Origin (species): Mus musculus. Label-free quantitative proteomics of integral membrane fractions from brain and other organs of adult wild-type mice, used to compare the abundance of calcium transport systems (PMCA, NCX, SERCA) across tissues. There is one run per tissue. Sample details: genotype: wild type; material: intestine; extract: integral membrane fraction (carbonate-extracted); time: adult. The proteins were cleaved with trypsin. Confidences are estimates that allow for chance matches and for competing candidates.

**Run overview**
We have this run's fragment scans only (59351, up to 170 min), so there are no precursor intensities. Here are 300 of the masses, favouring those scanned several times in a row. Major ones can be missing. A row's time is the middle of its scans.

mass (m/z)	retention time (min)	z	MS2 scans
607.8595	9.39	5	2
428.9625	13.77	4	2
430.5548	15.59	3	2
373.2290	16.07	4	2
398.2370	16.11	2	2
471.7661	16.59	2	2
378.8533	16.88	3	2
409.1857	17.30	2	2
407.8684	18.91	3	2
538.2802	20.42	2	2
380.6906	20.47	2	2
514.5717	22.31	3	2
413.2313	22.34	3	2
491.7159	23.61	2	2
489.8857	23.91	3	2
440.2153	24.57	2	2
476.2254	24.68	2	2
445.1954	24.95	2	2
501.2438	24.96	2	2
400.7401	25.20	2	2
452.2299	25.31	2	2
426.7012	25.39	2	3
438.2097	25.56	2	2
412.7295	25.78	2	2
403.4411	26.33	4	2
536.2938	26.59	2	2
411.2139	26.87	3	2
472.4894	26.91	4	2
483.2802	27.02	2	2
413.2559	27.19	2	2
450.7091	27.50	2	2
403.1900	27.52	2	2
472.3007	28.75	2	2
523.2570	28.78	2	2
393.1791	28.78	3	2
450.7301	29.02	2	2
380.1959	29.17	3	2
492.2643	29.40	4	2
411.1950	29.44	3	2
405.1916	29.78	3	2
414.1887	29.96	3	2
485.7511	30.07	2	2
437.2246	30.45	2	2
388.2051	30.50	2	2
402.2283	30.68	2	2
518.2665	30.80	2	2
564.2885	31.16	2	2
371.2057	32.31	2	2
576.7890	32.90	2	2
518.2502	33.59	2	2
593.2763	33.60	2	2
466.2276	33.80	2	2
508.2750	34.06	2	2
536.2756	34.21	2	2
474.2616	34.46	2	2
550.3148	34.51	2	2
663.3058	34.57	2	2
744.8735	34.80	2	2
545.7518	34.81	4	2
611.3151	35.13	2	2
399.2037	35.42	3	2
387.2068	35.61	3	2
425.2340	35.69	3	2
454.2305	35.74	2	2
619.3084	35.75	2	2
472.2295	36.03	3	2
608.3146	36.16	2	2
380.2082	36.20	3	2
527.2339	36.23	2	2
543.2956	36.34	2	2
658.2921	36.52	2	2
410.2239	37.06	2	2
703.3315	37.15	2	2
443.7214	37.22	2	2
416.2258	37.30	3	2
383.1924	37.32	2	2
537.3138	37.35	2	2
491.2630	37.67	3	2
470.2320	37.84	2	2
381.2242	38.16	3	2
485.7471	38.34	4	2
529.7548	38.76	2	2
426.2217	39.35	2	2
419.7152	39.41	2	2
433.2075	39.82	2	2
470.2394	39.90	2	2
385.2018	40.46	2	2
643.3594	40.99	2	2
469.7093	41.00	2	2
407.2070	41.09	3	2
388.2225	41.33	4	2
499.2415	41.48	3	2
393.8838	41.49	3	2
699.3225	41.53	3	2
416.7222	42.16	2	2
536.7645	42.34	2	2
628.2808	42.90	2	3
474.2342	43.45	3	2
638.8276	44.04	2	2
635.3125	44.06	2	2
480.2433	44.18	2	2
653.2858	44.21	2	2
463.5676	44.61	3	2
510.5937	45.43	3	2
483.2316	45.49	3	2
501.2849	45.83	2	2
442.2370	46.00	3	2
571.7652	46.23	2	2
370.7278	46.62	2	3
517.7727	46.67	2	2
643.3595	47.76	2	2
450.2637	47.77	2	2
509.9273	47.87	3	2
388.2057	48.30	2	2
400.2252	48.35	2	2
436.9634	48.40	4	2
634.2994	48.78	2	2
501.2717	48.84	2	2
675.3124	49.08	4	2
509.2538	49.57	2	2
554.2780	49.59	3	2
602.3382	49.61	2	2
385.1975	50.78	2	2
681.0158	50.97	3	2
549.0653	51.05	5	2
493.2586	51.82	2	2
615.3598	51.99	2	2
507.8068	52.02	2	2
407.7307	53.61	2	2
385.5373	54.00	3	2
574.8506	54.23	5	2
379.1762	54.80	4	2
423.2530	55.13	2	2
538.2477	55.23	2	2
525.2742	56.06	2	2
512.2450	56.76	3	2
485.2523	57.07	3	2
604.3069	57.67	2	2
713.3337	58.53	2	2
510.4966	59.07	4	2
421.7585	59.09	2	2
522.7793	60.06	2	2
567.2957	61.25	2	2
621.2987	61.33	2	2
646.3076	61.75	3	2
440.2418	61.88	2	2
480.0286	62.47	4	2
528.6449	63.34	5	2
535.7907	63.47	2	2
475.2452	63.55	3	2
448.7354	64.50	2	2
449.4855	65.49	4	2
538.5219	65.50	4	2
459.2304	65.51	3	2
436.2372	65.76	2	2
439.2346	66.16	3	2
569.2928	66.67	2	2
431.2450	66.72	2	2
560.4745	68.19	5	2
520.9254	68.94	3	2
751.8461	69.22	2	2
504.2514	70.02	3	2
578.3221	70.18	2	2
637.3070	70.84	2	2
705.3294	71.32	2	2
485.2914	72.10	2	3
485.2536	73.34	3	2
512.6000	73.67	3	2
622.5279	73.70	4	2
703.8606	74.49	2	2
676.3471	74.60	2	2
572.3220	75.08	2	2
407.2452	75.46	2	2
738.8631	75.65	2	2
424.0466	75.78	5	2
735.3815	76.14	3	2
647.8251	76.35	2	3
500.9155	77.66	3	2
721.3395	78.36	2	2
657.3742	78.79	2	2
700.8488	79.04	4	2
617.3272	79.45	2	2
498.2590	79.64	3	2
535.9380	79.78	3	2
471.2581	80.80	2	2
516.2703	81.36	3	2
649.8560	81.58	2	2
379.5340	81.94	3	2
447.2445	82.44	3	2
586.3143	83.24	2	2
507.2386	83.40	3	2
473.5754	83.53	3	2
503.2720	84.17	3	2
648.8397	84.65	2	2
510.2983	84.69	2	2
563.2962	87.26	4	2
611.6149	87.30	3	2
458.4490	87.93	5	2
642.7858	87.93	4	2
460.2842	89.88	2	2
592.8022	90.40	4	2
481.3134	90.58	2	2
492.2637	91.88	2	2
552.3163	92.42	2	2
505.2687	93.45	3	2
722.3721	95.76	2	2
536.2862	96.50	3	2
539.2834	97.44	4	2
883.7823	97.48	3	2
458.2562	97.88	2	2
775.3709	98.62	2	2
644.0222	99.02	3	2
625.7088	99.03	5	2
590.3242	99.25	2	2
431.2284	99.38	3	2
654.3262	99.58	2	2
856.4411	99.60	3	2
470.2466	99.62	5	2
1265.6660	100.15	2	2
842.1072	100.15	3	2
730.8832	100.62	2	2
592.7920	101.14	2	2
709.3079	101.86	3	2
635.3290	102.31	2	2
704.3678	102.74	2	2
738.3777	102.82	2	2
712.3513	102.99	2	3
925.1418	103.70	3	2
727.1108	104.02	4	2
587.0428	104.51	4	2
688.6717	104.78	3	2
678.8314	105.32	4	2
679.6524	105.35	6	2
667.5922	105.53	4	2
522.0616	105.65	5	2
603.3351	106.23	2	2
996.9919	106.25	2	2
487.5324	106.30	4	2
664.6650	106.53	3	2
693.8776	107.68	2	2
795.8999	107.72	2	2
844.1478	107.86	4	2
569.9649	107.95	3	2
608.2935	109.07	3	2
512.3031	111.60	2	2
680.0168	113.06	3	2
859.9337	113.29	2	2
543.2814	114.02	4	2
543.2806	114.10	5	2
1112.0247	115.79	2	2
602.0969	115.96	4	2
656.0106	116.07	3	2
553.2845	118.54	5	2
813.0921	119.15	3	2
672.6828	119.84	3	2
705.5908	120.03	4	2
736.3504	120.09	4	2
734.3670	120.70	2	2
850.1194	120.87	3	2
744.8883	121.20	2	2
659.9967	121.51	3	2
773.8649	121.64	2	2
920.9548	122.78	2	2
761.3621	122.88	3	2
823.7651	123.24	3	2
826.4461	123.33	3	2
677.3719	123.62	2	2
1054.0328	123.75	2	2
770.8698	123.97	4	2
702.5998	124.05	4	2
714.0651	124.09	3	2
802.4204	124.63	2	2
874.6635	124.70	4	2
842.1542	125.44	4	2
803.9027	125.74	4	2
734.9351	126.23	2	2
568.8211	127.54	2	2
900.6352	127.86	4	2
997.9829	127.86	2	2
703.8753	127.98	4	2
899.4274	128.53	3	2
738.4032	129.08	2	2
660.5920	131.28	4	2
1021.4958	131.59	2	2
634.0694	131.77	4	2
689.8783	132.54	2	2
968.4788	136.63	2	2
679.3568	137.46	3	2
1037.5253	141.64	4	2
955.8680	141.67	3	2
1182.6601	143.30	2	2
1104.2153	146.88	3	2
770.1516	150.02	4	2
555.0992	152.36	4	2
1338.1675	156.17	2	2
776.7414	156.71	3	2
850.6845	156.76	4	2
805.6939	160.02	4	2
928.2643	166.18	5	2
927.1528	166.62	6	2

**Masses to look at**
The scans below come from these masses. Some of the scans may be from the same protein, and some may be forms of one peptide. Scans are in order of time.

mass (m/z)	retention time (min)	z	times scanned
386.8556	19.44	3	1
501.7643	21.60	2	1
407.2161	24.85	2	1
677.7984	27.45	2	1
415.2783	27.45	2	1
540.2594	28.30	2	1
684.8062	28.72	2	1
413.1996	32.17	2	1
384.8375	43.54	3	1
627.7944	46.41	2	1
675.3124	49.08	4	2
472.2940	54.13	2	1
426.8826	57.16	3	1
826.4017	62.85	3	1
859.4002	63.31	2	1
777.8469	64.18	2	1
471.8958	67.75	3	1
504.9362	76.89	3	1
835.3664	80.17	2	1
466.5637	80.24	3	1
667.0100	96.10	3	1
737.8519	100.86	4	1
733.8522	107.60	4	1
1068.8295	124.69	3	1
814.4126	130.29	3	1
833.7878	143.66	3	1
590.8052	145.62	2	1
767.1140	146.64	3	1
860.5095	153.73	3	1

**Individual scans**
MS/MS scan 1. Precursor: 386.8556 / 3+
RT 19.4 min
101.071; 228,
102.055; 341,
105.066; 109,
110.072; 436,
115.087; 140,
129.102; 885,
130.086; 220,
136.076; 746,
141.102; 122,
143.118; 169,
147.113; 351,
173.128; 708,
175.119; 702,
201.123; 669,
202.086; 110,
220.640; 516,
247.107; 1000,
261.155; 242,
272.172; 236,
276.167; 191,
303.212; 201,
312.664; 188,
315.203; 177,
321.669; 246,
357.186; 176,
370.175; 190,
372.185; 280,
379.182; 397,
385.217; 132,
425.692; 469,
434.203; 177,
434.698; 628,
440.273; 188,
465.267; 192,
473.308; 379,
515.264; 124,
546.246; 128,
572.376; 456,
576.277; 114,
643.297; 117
Sequences that fit:
- KPAM(ox)APC(cam)NPR as its M+1 isotope (45%)
- KP(ox)AMAPC(cam)NPR as its M+1 isotope (5%)
The site of the modification is ambiguous.
Interpreted peaks under the best match: y1 175.119, b8-H2O(2+) 434.698, y2 272.172, y4 546.246, b5 515.264, y5 643.297, b2-NH3(2+) 105.066

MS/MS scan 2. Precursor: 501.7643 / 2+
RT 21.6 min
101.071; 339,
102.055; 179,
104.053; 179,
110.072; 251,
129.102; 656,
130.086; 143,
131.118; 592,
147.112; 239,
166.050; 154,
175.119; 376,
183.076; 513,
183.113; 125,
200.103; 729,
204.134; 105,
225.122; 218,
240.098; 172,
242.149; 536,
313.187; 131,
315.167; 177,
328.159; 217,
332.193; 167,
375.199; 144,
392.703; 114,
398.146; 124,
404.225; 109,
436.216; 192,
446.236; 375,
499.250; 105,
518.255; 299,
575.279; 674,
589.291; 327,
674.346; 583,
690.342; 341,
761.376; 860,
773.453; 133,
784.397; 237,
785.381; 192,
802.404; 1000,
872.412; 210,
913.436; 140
Sequences that fit:
- LQATAGEQGK (99%)
Interpreted peaks: y8 761.376, y1-H2O 129.102, b2 242.149, y7 690.342, imm. Q 101.071, y6 589.291, y5 518.255, y1 147.112, b2-NH3 225.122, y9-NH3 872.412, y9-H2O(2+) 436.216, imm. E 102.055, y3-NH3 315.167, y3 332.193, y1-NH3 130.086, b3 313.187, y2 204.134
Likely also present: AQQVEAAER, 2+, precursor 501.25. Ions: y1 175.119, b2 200.103, b3 328.159, y3 375.199, y4 446.236, y5 575.279, y6 674.346, y7 802.404

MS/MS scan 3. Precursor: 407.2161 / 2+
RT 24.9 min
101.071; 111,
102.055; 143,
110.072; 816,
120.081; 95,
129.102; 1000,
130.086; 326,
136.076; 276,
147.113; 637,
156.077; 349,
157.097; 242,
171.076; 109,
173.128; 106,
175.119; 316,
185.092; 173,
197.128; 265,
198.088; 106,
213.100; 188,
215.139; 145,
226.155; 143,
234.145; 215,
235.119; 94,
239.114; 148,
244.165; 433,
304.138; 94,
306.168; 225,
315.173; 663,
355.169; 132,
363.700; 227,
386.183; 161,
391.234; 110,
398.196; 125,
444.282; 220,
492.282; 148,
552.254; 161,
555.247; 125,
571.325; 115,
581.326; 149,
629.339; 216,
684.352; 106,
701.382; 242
Sequences that fit:
- SPHTFPK (99%)
Interpreted peaks: y1-H2O 129.102, imm. H 110.072, y5(2+) 315.173, y1 147.113, y2 244.165, y1-NH3 130.086, a2 157.097, y6(2+) 363.700, y5-H2O(2+) 306.168, y5 629.339, b2 185.092, int(HTF) 386.183, b5-H2O 552.254, int(HT) 239.114, y4 492.282, y2-H2O 226.155, y3 391.234, imm. F 120.081, int(PH) 235.119, b3-H2O 304.138

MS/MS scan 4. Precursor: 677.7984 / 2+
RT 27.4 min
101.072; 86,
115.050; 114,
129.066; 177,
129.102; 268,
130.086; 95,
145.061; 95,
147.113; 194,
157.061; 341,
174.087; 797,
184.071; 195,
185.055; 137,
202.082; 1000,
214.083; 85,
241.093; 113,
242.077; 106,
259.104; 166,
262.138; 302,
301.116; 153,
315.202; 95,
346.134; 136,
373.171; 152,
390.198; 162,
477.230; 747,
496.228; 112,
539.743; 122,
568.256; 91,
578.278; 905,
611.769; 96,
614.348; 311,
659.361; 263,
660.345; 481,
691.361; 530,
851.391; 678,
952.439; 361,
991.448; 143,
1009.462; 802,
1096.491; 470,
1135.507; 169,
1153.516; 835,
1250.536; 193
Sequences that fit:
- NSGSGTC(cam)LTSQDK (99%)
Interpreted peaks: b2 202.082, y5 578.278, y11 1153.516, y9 1009.462, a2 174.087, y4 477.230, y7 851.391, y6 691.361, y10 1096.491, y8 952.439, y2 262.138, y1-H2O 129.102, b2-H2O 184.071, y1 147.113, y11-H2O 1135.507, b3 259.104, y3 390.198, y3-NH3 373.171, y9-H2O 991.448, b2-NH3 185.055, b4 346.134, y10-H2O(2+) 539.743, b3-H2O 241.093, y9-H2O(2+) 496.228, b3-NH3 242.077, y12-H2O(2+) 611.769, y1-NH3 130.086, int(SG) 145.061, y11-H2O(2+) 568.256, imm. Q 101.072

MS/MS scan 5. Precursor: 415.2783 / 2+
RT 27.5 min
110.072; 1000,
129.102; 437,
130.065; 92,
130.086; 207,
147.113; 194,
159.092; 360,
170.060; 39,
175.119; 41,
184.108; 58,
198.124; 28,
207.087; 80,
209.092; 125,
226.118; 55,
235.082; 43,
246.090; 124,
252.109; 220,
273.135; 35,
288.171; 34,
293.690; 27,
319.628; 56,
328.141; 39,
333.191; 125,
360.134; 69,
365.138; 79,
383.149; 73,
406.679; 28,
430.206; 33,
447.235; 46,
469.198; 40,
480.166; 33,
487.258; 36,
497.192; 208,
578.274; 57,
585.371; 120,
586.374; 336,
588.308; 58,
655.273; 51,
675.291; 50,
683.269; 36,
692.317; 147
Sequences that fit: none found

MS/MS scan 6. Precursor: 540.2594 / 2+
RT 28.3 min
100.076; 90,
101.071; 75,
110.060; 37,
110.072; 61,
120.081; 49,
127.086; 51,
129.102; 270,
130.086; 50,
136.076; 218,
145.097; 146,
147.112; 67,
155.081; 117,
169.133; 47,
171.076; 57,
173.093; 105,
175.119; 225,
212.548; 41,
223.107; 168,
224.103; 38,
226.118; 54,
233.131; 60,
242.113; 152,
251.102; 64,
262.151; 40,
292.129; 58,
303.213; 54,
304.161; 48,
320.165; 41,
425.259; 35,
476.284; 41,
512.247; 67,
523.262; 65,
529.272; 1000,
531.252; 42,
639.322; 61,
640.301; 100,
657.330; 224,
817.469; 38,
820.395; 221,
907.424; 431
Sequences that fit:
- ATSYQPQER (99%)
Interpreted peaks: y4 529.272, y7 907.424, y1 175.119, y5 657.330, y6 820.395, imm. Y 136.076, int(SY-CO) 223.107, b3-H2O 242.113, a2 145.097, b2-H2O 155.081, b2 173.093, y5-NH3 640.301, imm. Q 101.071, y4-NH3 512.247, int(SY) 251.102, y5-H2O 639.322, int(YQ) 292.129, int(QP) 226.118, y2 304.161, precursor-H2O(2+) 531.252, y5-H2O(2+) 320.165

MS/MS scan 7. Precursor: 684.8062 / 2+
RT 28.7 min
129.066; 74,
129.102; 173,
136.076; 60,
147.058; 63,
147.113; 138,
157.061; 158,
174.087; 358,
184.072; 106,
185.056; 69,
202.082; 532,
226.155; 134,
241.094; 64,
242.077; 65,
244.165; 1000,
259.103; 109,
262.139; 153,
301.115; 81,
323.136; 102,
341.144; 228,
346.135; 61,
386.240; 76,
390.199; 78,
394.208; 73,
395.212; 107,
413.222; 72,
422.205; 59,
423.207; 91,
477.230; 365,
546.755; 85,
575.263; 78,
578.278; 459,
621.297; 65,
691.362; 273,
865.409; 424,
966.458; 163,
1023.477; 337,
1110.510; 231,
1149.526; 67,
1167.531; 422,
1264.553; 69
Relative to scan 4, the neutral mass is about 14.02 Da heavier. Recurring here: scan 4's b3, b4, y1, y2, y3, y4, y5 and y6. Moved by the same mass: scan 4's y7 to 865.409, y8 to 966.458, y9 to 1023.477, y10 to 1110.510, y11 to 1167.531.
Sequences that fit:
- NSGSGTC(pam)LTSQDK (90%)
Interpreted peaks: b2 202.082, y5 578.278, y7 865.409, y11 1167.531, y4 477.230, a2 174.087, y9 1023.477, y6 691.362, y10 1110.510, y1-H2O 129.102, y8 966.458, y2 262.139, y1 147.113, b3 259.103, b2-H2O 184.072, y10-H2O(2+) 546.755, y3 390.199, y11-H2O(2+) 575.263, b2-NH3 185.056, y11-H2O 1149.526, b3-NH3 242.077, b3-H2O 241.094, b4 346.135

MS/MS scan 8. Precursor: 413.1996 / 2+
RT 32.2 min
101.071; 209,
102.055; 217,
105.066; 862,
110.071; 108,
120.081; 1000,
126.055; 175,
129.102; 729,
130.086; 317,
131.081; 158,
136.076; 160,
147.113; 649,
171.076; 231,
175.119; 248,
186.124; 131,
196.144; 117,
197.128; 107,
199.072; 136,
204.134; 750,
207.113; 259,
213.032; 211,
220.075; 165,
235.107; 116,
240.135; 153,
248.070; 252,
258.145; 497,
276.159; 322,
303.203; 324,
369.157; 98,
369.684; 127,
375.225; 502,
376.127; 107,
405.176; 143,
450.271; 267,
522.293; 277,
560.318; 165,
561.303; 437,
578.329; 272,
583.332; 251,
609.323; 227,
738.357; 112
Sequences that fit:
- SC(cam)QFVGK (99%)
Interpreted peaks: imm. F 120.081, y2 204.134, y1-H2O 129.102, y1 147.113, y5-NH3 561.303, y3 303.203, y1-NH3 130.086, y5 578.329, y4 450.271, b2 248.070, imm. Q 101.071, a2 220.075, y2-H2O 186.124, y6(2+) 369.684, y6 738.357, b3 376.127

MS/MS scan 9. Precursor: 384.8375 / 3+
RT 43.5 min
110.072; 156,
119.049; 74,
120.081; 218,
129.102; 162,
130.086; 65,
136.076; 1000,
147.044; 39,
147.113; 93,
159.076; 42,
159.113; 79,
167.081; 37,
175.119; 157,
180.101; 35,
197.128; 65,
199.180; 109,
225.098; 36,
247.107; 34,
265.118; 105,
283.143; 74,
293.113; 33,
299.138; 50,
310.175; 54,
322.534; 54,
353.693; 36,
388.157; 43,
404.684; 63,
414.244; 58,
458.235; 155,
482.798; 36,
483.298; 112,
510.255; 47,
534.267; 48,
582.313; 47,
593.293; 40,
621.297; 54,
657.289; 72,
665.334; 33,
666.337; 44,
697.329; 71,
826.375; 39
Sequences that fit:
- YYEYSHYK (99%)
Interpreted peaks: imm. Y 136.076, y1-H2O 129.102, imm. H 110.072, int(YE-CO) 265.118, y1 147.113, y5 697.329, y1-NH3 130.086, y6-H2O(2+) 404.684, y2 310.175, a2 299.138, y4 534.267, y6 826.375, int(SH) 225.098, int(YE) 293.113

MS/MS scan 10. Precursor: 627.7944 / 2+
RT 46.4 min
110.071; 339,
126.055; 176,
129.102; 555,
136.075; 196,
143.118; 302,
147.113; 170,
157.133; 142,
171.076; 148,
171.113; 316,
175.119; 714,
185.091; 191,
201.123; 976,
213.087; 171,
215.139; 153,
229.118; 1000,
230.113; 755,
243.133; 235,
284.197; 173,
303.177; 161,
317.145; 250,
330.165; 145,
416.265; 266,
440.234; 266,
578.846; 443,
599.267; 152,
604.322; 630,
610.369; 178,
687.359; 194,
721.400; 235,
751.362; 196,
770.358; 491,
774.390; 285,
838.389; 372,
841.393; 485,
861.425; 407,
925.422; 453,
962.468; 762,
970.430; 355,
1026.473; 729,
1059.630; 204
Sequences that fit:
- VETSSM(ox)GMLQR (98%)
Interpreted peaks: b2 229.118, a2 201.123, y9-CH4SO 962.468, y9 1026.473, y1 175.119, y5 604.322, y8 925.422, y8-CH4SO 861.425, y7 838.389, y7-CH4SO 774.390, y3 416.265, y6 751.362, y6-CH4SO 687.359, y2 303.177, b3 330.165
Likely also present: GLLEASQDGAHR, 2+, precursor 627.32. Ions: b2 171.113, b3 284.197, y4 440.234, y7 770.358, y8 841.393, y9 970.430

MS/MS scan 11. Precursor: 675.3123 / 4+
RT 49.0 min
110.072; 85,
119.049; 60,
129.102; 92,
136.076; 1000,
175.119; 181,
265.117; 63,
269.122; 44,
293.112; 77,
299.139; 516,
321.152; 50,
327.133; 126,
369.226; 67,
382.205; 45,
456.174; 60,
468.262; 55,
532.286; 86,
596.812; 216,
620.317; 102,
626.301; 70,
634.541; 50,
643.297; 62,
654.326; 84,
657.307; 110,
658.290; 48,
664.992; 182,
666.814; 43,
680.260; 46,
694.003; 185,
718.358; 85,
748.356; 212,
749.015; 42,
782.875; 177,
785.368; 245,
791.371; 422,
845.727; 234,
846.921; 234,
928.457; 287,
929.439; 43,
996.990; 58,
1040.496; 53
Sequences that fit:
- YYEYSHYKEQDEQGPQQRPPR (99%)
Interpreted peaks: imm. Y 136.076, a2 299.139, y19(3+) 791.371, y15(2+) 928.457, y20(3+) 845.727, y14(2+) 846.921, y10(2+) 596.812, y18(3+) 748.356, y17(3+) 694.003, y16(3+) 664.992, y1 175.119, y13(2+) 782.875, b2 327.133, y9(2+) 532.286, imm. H 110.072, y12(2+) 718.358, y11(2+) 654.326, int(YE) 293.112, y3 369.226, int(YE-CO) 265.117, b3 456.174, y16(2+) 996.990, y8(2+) 468.262, y17(2+) 1040.496

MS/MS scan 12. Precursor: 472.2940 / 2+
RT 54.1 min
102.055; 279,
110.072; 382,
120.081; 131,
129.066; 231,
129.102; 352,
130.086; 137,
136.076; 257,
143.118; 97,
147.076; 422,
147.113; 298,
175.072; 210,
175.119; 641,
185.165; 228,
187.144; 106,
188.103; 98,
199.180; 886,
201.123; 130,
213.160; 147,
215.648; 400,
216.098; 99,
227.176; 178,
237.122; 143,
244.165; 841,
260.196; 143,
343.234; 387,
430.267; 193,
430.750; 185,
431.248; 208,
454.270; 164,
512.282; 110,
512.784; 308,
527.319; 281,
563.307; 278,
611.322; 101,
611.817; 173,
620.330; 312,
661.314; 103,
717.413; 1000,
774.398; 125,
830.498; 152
Sequences that fit:
- IISTVSPVK (90%)
Interpreted peaks: y7 717.413, a2 199.180, y3 343.234, y1-H2O 129.102, y1 147.113, y4 430.267, b2 227.176, y8 830.498, y1-NH3 130.086

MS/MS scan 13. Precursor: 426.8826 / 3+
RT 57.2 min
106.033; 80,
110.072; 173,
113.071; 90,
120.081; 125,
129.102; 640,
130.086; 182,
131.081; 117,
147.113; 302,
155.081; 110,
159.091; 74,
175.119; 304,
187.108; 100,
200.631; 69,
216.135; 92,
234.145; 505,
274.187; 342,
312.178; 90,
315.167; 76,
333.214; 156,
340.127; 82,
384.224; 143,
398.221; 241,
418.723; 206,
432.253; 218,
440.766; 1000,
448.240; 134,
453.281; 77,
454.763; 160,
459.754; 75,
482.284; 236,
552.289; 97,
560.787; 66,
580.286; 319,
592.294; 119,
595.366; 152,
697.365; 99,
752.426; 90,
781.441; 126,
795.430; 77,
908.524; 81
Sequences that fit:
- GTSDHWIGLHR (99%)
Interpreted peaks: y1 175.119, y4 482.284, imm. H 110.072, y5 595.366, y6 781.441, a2 131.081, y2 312.178, y7(2+) 459.754, imm. W 159.091, y9(2+) 560.787

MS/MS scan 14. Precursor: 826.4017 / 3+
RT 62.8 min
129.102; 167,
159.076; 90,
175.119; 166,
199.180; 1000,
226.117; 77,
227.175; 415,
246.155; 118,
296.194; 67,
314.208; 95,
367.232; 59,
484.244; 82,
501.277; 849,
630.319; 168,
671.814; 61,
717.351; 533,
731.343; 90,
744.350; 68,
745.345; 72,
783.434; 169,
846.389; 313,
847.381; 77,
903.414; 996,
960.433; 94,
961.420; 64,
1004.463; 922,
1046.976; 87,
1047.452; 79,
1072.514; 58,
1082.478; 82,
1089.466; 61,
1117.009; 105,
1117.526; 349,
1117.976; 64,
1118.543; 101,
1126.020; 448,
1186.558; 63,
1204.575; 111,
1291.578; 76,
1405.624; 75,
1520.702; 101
Sequences that fit:
- ILSAQGC(cam)KVDNSSLTGESEPQTR (99%)
Interpreted peaks: a2 199.180, y8 903.414, y9 1004.463, y4 501.277, y6 717.351, y21(2+) 1126.020, b2 227.175, y7 846.389, y5 630.319, y1 175.119, y11 1204.575, y21-H2O(2+) 1117.009, y14 1520.702, b3 314.208, int(SA) 159.076, y19(2+) 1046.976, y4-NH3 484.244, int(PQ) 226.117, b3-H2O 296.194, y11-H2O 1186.558, b13-H2O(2+) 671.814, b4-H2O 367.232

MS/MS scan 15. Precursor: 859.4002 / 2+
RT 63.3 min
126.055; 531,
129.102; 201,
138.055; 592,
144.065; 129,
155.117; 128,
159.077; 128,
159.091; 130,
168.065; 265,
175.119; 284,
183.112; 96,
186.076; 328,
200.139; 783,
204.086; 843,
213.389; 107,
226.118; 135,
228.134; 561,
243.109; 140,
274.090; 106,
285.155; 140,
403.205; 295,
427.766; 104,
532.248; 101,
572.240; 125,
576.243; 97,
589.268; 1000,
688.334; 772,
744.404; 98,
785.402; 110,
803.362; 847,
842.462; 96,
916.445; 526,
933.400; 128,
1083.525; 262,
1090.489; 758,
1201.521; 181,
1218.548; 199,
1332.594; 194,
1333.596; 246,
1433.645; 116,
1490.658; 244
Sequences that fit:
- NLGTNQC(pam)LDVGENNR (90%)
Interpreted peaks: y5 589.268, y7 803.362, a2 200.139, y6 688.334, y9 1090.489, b2 228.134, y8 916.445, y3 403.205, y1 175.119, y11 13C 1333.596, y13 1490.658, y10 1218.548, y11 1332.594, y10-NH3 1201.521, int(NQ) 243.109, b3 285.155, int(GT) 159.077, y5-NH3 572.240, y12 1433.645, y4 532.248

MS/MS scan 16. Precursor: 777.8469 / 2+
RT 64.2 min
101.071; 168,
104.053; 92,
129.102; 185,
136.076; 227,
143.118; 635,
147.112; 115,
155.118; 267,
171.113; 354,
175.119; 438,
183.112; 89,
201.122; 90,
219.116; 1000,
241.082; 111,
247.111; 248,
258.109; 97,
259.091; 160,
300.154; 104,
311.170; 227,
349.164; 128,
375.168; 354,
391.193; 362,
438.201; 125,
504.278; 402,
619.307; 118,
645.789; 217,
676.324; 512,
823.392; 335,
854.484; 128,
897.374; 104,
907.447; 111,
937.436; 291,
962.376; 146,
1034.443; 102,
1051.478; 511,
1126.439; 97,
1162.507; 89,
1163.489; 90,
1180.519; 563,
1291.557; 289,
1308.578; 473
Sequences that fit:
- M(ox)VQENNFGDISER (99%)
Interpreted peaks: a2 219.116, y10 1180.519, y6 676.324, y9 1051.478, y11 1308.578, y1 175.119, y4 504.278, y3 391.193, b3 375.168, y7 823.392, y8 937.436, y11-NH3 1291.557, b2 247.111, b3-CH4SO 311.170, y11-H2O(2+) 645.789, imm. Q 101.071, y5 619.307, y9-NH3 1034.443, int(QE) 258.109, imm. M 104.053, int(IS) 201.122, y10-NH3 1163.489, b2-CH4SO 183.112, y10-H2O 1162.507

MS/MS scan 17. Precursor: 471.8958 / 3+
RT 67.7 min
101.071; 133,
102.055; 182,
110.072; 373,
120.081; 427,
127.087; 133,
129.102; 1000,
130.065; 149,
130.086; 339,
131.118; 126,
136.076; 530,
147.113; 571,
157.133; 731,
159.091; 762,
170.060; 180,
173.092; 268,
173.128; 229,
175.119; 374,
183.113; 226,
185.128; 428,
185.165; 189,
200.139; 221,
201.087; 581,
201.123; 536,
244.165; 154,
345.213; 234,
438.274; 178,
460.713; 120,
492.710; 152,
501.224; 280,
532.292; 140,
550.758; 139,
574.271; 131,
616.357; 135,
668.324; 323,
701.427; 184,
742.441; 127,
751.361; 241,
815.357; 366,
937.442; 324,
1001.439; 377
Sequences that fit:
- LAEVWM(ox)DDYKK (99%)
Interpreted peaks: y1-H2O 129.102, imm. W 159.091, a2 157.133, int(AE) 201.087, y1 147.113, imm. Y 136.076, b2 185.128, y7 1001.439, y6 815.357, y1-NH3 130.086, y7-CH4SO 937.442, y5 668.324, y7(2+) 501.224, int(AE-CO) 173.092, y6-CH4SO 751.361, imm. E 102.055, y3 438.274, y7-NH3(2+) 492.710, y8(2+) 550.758

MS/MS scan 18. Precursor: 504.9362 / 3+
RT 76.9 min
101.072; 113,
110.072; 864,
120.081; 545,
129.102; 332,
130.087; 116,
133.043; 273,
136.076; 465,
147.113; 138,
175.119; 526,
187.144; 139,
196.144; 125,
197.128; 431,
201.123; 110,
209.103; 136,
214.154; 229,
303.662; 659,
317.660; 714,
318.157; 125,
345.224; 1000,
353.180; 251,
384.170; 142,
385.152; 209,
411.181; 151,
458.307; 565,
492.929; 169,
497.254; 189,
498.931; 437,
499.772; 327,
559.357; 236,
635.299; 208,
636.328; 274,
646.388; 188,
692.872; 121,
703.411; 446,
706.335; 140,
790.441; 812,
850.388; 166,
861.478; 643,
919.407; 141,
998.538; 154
Sequences that fit:
- QLC(cam)LHASGSTLGLR (99%)
Interpreted peaks: y3 345.224, imm. H 110.072, y8 790.441, b5-H2O(2+) 317.660, y9 861.478, y4 458.307, y1 175.119, y7 703.411, precursor-H2O(3+) 498.931, y10(2+) 499.772, y12(2+) 636.328, imm. C(cam) 133.043, b6-H2O(2+) 353.180, y5 559.357, a2 214.154, b3-NH3 385.152, b5-NH3 635.299, b4-H2O 497.254, y6 646.388, b8-NH3 850.388, y10 998.538, int(C(cam)LH) 411.181, b3-H2O 384.170, b6-NH3 706.335, int(HA) 209.103, y13(2+) 692.872, a1 101.072

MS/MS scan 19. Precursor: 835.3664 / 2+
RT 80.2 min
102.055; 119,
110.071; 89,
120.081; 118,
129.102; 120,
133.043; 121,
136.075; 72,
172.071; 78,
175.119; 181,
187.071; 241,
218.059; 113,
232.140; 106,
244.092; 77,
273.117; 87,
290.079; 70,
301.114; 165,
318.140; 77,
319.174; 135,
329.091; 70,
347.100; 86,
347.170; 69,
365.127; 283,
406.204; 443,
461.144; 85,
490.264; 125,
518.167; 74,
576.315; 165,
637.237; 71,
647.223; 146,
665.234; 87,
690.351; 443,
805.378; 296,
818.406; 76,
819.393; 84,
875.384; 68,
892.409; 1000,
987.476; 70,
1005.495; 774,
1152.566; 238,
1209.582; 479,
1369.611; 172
Sequences that fit:
- GGGEC(cam)GFLSDNGISSGR (99%)
Interpreted peaks: y9 892.409, y10 1005.495, y12 1209.582, y7 690.351, y4 406.204, y8 805.378, int(C(cam)GF) 365.127, int(GE) 187.071, y11 1152.566, y1 175.119, y13 1369.611, b4 301.114, y6 576.315, b7-H2O 647.223, y3 319.174, imm. C(cam) 133.043, imm. E 102.055, imm. F 120.081, int(C(cam)G) 218.059, y2 232.140, b7 665.234, a4 273.117, int(GEC(cam)) 347.100, b5 461.144, b3 172.071, int(GGE) 244.092, b6 518.167, a7 637.237, int(EC(cam)) 290.079, int(GEC(cam)-H2O) 329.091, y10-H2O 987.476, y9-NH3 875.384

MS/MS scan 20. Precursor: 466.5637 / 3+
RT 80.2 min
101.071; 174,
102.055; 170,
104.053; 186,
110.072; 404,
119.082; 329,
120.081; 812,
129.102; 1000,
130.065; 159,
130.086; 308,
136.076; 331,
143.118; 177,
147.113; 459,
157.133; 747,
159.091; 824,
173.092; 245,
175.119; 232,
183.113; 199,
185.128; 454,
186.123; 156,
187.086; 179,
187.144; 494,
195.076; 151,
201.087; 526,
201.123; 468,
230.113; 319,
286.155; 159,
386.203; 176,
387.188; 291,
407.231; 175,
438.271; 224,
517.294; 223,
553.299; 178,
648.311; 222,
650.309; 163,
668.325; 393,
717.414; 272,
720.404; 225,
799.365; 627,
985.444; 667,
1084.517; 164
Relative to scan 17, the neutral mass is about 16.00 Da lighter. Recurring here: that scan's b2, y1, y3 and y5. Moved by the same mass: that scan's y6 to 799.365, y7 to 985.444.
Sequences that fit:
- LAEVWMDDYKK (99%)
Interpreted peaks: y1-H2O 129.102, imm. W 159.091, a2 157.133, y7 985.444, y6 799.365, int(AE) 201.087, y1 147.113, b2 185.128, y5 668.325, imm. Y 136.076, y1-NH3 130.086, int(AE-CO) 173.092, y3 438.271, imm. M 104.053, y4 553.299, imm. E 102.055, y8 1084.517, y5-H2O 650.309, int(VW) 286.155

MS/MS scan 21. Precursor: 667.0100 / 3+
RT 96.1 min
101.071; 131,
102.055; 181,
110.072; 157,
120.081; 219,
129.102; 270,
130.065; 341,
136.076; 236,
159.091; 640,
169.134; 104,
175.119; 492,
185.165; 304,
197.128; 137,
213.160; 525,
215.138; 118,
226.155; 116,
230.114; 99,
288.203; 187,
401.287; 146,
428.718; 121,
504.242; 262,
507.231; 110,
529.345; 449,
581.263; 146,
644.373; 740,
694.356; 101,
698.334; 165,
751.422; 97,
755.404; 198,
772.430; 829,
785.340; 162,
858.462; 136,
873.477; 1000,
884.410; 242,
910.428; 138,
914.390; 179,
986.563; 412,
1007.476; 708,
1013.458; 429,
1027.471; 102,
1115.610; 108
Sequences that fit:
- VPKDEEWELTQDQLIR (99%)
Interpreted peaks: y7 873.477, y6 772.430, y5 644.373, imm. W 159.091, y1 175.119, y4 529.345, b8 1013.458, y8 986.563, b7 884.410, y6-NH3 755.404, y2 288.203, imm. E 102.055, b6 698.334, int(PKDEEW) 785.340, y3 401.287, b2 197.128, imm. Q 101.071, int(LT) 215.138, int(PK) 226.155, b8(2+) 507.231, y9 1115.610, a2 169.134, int(TQ) 230.114

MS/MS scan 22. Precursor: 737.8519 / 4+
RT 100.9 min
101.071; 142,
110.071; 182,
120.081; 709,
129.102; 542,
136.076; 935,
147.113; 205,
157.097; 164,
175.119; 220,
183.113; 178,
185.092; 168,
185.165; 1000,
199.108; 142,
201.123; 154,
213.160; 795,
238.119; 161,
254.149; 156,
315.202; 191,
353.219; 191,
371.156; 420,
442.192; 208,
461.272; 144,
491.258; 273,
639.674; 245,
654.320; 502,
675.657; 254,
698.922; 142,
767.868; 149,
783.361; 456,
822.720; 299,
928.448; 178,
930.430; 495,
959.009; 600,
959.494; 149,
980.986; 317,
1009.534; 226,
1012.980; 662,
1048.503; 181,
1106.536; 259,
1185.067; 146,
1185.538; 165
Sequences that fit:
- GGKPLIM(ox)YVC(cam)HNLGGNQYFEYTSQR (90%)
Interpreted peaks: imm. Y 136.076, imm. F 120.081, y5 654.320, y7 930.430, y6 783.361, y4 491.258, y1 175.119, imm. H 110.071, b17(2+) 928.448, imm. Q 101.071

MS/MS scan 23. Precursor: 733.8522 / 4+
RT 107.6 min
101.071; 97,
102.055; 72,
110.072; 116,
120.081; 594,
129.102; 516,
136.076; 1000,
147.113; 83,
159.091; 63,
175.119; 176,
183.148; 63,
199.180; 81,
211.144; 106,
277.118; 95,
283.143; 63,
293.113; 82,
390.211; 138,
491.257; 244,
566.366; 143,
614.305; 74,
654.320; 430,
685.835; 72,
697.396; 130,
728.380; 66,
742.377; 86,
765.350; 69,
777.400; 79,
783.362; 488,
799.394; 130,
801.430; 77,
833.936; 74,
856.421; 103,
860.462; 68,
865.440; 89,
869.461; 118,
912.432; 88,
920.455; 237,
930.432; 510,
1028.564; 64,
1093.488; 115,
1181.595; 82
Compared with scan 22, this peptide measures about 16.00 Da lighter. Recurring here: that scan's y1, y4, y5, y6 and y7. Moved by the same mass, divided by the ion's charge: that scan's b17(2+) to 920.455.
Sequences that fit:
- GGKPLIMYVC(cam)HNLGGNQYFEYTSQR (99%)
Interpreted peaks: imm. Y 136.076, imm. F 120.081, y7 930.432, y6 783.362, y5 654.320, y4 491.257, b17(2+) 920.455, y1 175.119, b6 566.366, y3 390.211, b15(2+) 799.394, b7 697.396, imm. H 110.072, y8 1093.488, int(PL) 211.144, b16(2+) 856.421, imm. Q 101.071, int(FE) 277.118, y7-H2O 912.432, b13(2+) 742.377, int(EY) 293.113, b12(2+) 685.835, imm. E 102.055, y6-H2O 765.350, b8 860.462, int(PL-CO) 183.148

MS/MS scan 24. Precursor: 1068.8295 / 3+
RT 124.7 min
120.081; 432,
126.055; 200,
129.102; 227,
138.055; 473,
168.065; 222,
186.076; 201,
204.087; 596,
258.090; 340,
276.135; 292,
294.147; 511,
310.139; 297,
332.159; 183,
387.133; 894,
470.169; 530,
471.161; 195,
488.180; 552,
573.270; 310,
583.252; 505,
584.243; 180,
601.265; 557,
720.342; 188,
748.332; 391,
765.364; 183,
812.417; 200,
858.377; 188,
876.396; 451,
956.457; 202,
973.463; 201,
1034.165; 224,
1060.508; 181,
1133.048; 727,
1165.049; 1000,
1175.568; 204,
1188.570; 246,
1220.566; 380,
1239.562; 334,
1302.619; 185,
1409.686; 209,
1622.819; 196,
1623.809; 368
Sequences that fit:
- C(cam)PETLFQPSFIGMESAGIHETTYNSIM(ox)K (90%)
Interpreted peaks: y21(2+) 1165.049, b3 387.133, y21-CH4SO(2+) 1133.048, b5 601.265, b4 488.180, b4-H2O 470.169, y2 294.147, b5-H2O 583.252, b7 876.396, imm. F 120.081, b6 748.332, y22-NH3(2+) 1220.566, b2 258.090, y10 1239.562, a5 573.270, y2-H2O 276.135, y1-H2O 129.102, y12 1409.686, y10-CH4SO 1175.568, b7-H2O 858.377, a6 720.342, y23(2+) 1302.619, int(PSF) 332.159

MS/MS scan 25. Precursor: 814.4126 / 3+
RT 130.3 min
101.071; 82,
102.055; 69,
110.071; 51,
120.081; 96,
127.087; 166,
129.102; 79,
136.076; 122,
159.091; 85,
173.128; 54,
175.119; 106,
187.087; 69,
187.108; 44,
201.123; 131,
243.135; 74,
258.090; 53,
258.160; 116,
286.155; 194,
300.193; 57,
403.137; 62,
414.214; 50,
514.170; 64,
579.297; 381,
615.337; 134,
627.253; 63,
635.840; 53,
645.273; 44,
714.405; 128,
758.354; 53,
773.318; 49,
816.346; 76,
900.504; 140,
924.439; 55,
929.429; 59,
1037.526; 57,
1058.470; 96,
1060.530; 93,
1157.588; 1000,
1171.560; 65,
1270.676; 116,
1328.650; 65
Sequences that fit:
- VWQC(cam)GGQLEIIPC(cam)SVVGHVFR (99%)
Interpreted peaks: y10 1157.588, y10(2+) 579.297, b2 286.155, y8 900.504, y5 615.337, y6 714.405, y11 1270.676, a2 258.160, y1 175.119, b9 1058.470, imm. F 120.081, y9 1060.530, imm. W 159.091, imm. Q 101.071, b7 816.346, int(LE) 243.135, imm. E 102.055, b10 1171.560, int(QC(cam)GG) 403.137, b8 929.429, int(PC(cam)) 258.090, y11(2+) 635.840, imm. H 110.071, b3 414.214, int(SV) 187.108

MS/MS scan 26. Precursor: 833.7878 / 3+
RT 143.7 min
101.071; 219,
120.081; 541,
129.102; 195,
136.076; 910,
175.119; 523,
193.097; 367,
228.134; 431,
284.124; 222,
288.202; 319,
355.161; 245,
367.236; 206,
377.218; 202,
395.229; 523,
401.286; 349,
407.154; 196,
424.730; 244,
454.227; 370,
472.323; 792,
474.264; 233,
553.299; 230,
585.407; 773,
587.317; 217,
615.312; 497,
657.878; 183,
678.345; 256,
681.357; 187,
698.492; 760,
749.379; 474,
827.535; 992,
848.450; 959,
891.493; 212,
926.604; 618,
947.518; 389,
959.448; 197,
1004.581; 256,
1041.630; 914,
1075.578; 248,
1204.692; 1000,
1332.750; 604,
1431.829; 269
Sequences that fit:
- GYPPSIPADAVVQYDVELIALIR (99%)
Interpreted peaks: y10 1204.692, y7 827.535, y9 1041.630, imm. Y 136.076, y4 472.323, y5 585.407, y6 698.492, y8 926.604, y11 1332.750, int(PPSI) 395.229, y1 175.119, b6 615.312, int(VQ) 228.134, int(PADAV) 454.227, a2 193.097, y3 401.286, y2 288.202, y12 1431.829, int(PADA) 355.161, int(PADAVV) 553.299, int(PAD) 284.124, imm. Q 101.071, a6 587.317, int(QYD) 407.154, y11-H2O(2+) 657.878

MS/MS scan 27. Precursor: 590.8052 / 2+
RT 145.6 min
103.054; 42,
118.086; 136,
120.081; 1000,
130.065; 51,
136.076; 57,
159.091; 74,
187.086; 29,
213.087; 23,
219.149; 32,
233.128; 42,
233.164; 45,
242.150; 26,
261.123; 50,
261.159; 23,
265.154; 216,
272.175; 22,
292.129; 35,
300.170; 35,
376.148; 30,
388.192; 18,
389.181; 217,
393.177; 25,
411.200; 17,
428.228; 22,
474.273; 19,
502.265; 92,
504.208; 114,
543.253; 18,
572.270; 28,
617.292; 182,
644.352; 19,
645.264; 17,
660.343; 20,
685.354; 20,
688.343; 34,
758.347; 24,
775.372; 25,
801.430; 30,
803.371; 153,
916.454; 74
Sequences that fit:
- DPYQLWLFV (99%)
Interpreted peaks: imm. F 120.081, int(PYQ) 389.181, y2 265.154, b5 617.292, b6 803.371, y1 118.086, b4 504.208, int(PYQL) 502.265, imm. W 159.091, b7 916.454, imm. Y 136.076, int(PY) 261.123, int(LF-CO) 233.164, int(PY-CO) 233.128, int(LW) 300.170, int(YQ) 292.129, int(PYQLW) 688.343, int(PYQLWL) 801.430, b3 376.148, int(QL) 242.150, a6 775.372, int(LF) 261.159, b2 213.087, int(QLW) 428.228, int(LW-CO) 272.175

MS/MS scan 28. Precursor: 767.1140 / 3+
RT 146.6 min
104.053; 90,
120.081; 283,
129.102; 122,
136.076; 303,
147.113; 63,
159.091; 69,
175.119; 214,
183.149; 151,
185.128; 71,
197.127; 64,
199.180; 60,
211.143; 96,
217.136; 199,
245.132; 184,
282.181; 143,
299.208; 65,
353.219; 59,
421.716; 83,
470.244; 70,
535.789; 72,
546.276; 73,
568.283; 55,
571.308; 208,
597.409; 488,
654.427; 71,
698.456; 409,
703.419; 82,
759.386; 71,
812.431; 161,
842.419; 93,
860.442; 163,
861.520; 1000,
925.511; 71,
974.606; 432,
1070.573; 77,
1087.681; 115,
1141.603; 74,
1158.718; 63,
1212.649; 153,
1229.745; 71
Sequences that fit:
- MLMGINVTPIAALLYTPVLIR (99%)
Interpreted peaks: y7 861.520, y5 597.409, y8 974.606, y6 698.456, imm. Y 136.076, y1 175.119, a2 217.136, b2 245.132, b8 860.442, b12 1212.649, int(PI-CO) 183.149, int(PIA) 282.181, y9 1087.681, int(PI) 211.143, b8-H2O 842.419, imm. M 104.053, b10 1070.573, b11 1141.603, b5 546.276, b7 759.386, y11 1229.745, int(IA) 185.128, y5(2+) 299.208, int(PV) 197.127, y10 1158.718, int(PIAA) 353.219

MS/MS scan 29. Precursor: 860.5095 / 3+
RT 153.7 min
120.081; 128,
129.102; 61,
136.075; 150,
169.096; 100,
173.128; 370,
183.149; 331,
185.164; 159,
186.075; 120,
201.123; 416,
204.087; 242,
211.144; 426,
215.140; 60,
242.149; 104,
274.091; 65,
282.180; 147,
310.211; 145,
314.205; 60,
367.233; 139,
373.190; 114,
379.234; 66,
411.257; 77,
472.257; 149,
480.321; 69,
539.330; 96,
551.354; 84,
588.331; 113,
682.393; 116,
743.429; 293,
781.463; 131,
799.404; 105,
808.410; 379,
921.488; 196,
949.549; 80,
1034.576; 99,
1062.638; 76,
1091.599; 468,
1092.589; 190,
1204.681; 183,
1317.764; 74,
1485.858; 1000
Sequences that fit:
- SILPLVGIAMVPALLGLIGYHLYR (90%)
Interpreted peaks: y13 1485.858, y9 1091.599, int(LP) 211.144, b2 201.123, y6 808.410, a2 173.128, int(LP-CO) 183.149, y13(2+) 743.429, y7 921.488, y10 1204.681, imm. Y 136.075, int(PAL) 282.180, int(PLV) 310.211, int(PLVG) 367.233, int(GIAM) 373.190, y4 588.331, int(GIA) 242.149, int(PA) 169.096, y8 1034.576, int(PLVGIA) 551.354, b4 411.257, y11 1317.764, b3 314.205

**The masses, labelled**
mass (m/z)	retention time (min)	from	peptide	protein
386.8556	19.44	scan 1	KPAM(ox)APC(cam)NPR as its M+1 isotope (only a guess)	Galnt6, if the peptide is right
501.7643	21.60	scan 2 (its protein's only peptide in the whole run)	LQATAGEQGK	Stat6 (rests on one peptide)
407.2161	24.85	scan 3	SPHTFPK	Galnt6 (or a close relative)
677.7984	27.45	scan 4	NSGSGTC(cam)LTSQDK	Galnt6
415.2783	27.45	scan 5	no label	-
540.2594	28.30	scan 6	ATSYQPQER	Tmem179b
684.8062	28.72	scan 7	NSGSGTC(pam)LTSQDK	Galnt6
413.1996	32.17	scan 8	SC(cam)QFVGK	Galnt6
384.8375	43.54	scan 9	YYEYSHYK	Unc93b1
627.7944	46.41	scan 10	VETSSM(ox)GMLQR	Clec2h
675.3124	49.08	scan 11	YYEYSHYKEQDEQGPQQRPPR	Unc93b1
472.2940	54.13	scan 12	IISTVSPVK	Clec2h (or a close relative)
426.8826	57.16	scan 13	GTSDHWIGLHR	Clec2h
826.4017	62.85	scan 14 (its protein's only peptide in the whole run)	ILSAQGC(cam)KVDNSSLTGESEPQTR	Atp4a (rests on one peptide)
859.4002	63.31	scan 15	NLGTNQC(pam)LDVGENNR	Galnt6
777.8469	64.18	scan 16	M(ox)VQENNFGDISER	Galnt6
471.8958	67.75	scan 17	LAEVWM(ox)DDYKK	Galnt6
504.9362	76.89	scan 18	QLC(cam)LHASGSTLGLR	Galnt6
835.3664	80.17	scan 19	GGGEC(cam)GFLSDNGISSGR	Clec2h
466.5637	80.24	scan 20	LAEVWMDDYKK	Galnt6
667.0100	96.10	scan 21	VPKDEEWELTQDQLIR	Galnt6
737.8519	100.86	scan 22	GGKPLIM(ox)YVC(cam)HNLGGNQYFEYTSQR	Galnt6
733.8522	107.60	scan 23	GGKPLIMYVC(cam)HNLGGNQYFEYTSQR	Galnt6
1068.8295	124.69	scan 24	C(cam)PETLFQPSFIGMESAGIHETTYNSIM(ox)K	Actc1 (or a close relative)
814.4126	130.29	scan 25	VWQC(cam)GGQLEIIPC(cam)SVVGHVFR	Galnt6
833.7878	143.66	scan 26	GYPPSIPADAVVQYDVELIALIR	Fkbp11
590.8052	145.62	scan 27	DPYQLWLFV	Galnt6
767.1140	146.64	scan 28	MLMGINVTPIAALLYTPVLIR	Unc93b1
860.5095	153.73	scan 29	SILPLVGIAMVPALLGLIGYHLYR	Fkbp11

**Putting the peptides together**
- Scans 3, 4, 7, 8, 15, 16, 17, 18, 20, 21, 22, 23, 25 and 27: 11 peptides of Polypeptide N-acetylgalactosaminyltransferase 6 (Galnt6, Q8C7U7). These scans cover residues 390-410, 413-419, 431-441, 453-465, 503-542, 551-571, 575-603 and 614-622 of its 622 residues. 1 of the peptides could also come from a close relative. Scan 1 may belong here too.
- Scans 9, 11 and 28: 3 peptides of Protein unc-93 homolog B1 (Unc93b1, Q8VCW4). These scans cover residues 111-131 and 190-210 of its 598 residues.
- Scans 10, 12, 13 and 19: 4 peptides of C-type lectin domain family 2 member H (Clec2h, Q8C1T8). These scans cover residues 6-16, 41-49, 142-152 and 175-191 of its 218 residues. 1 of the peptides could also come from a close relative.
- Scans 26 and 29: 2 peptides of Peptidyl-prolyl cis-trans isomerase FKBP11 (Fkbp11, Q9D1M7). These scans cover residues 123-145 and 155-178 of its 201 residues.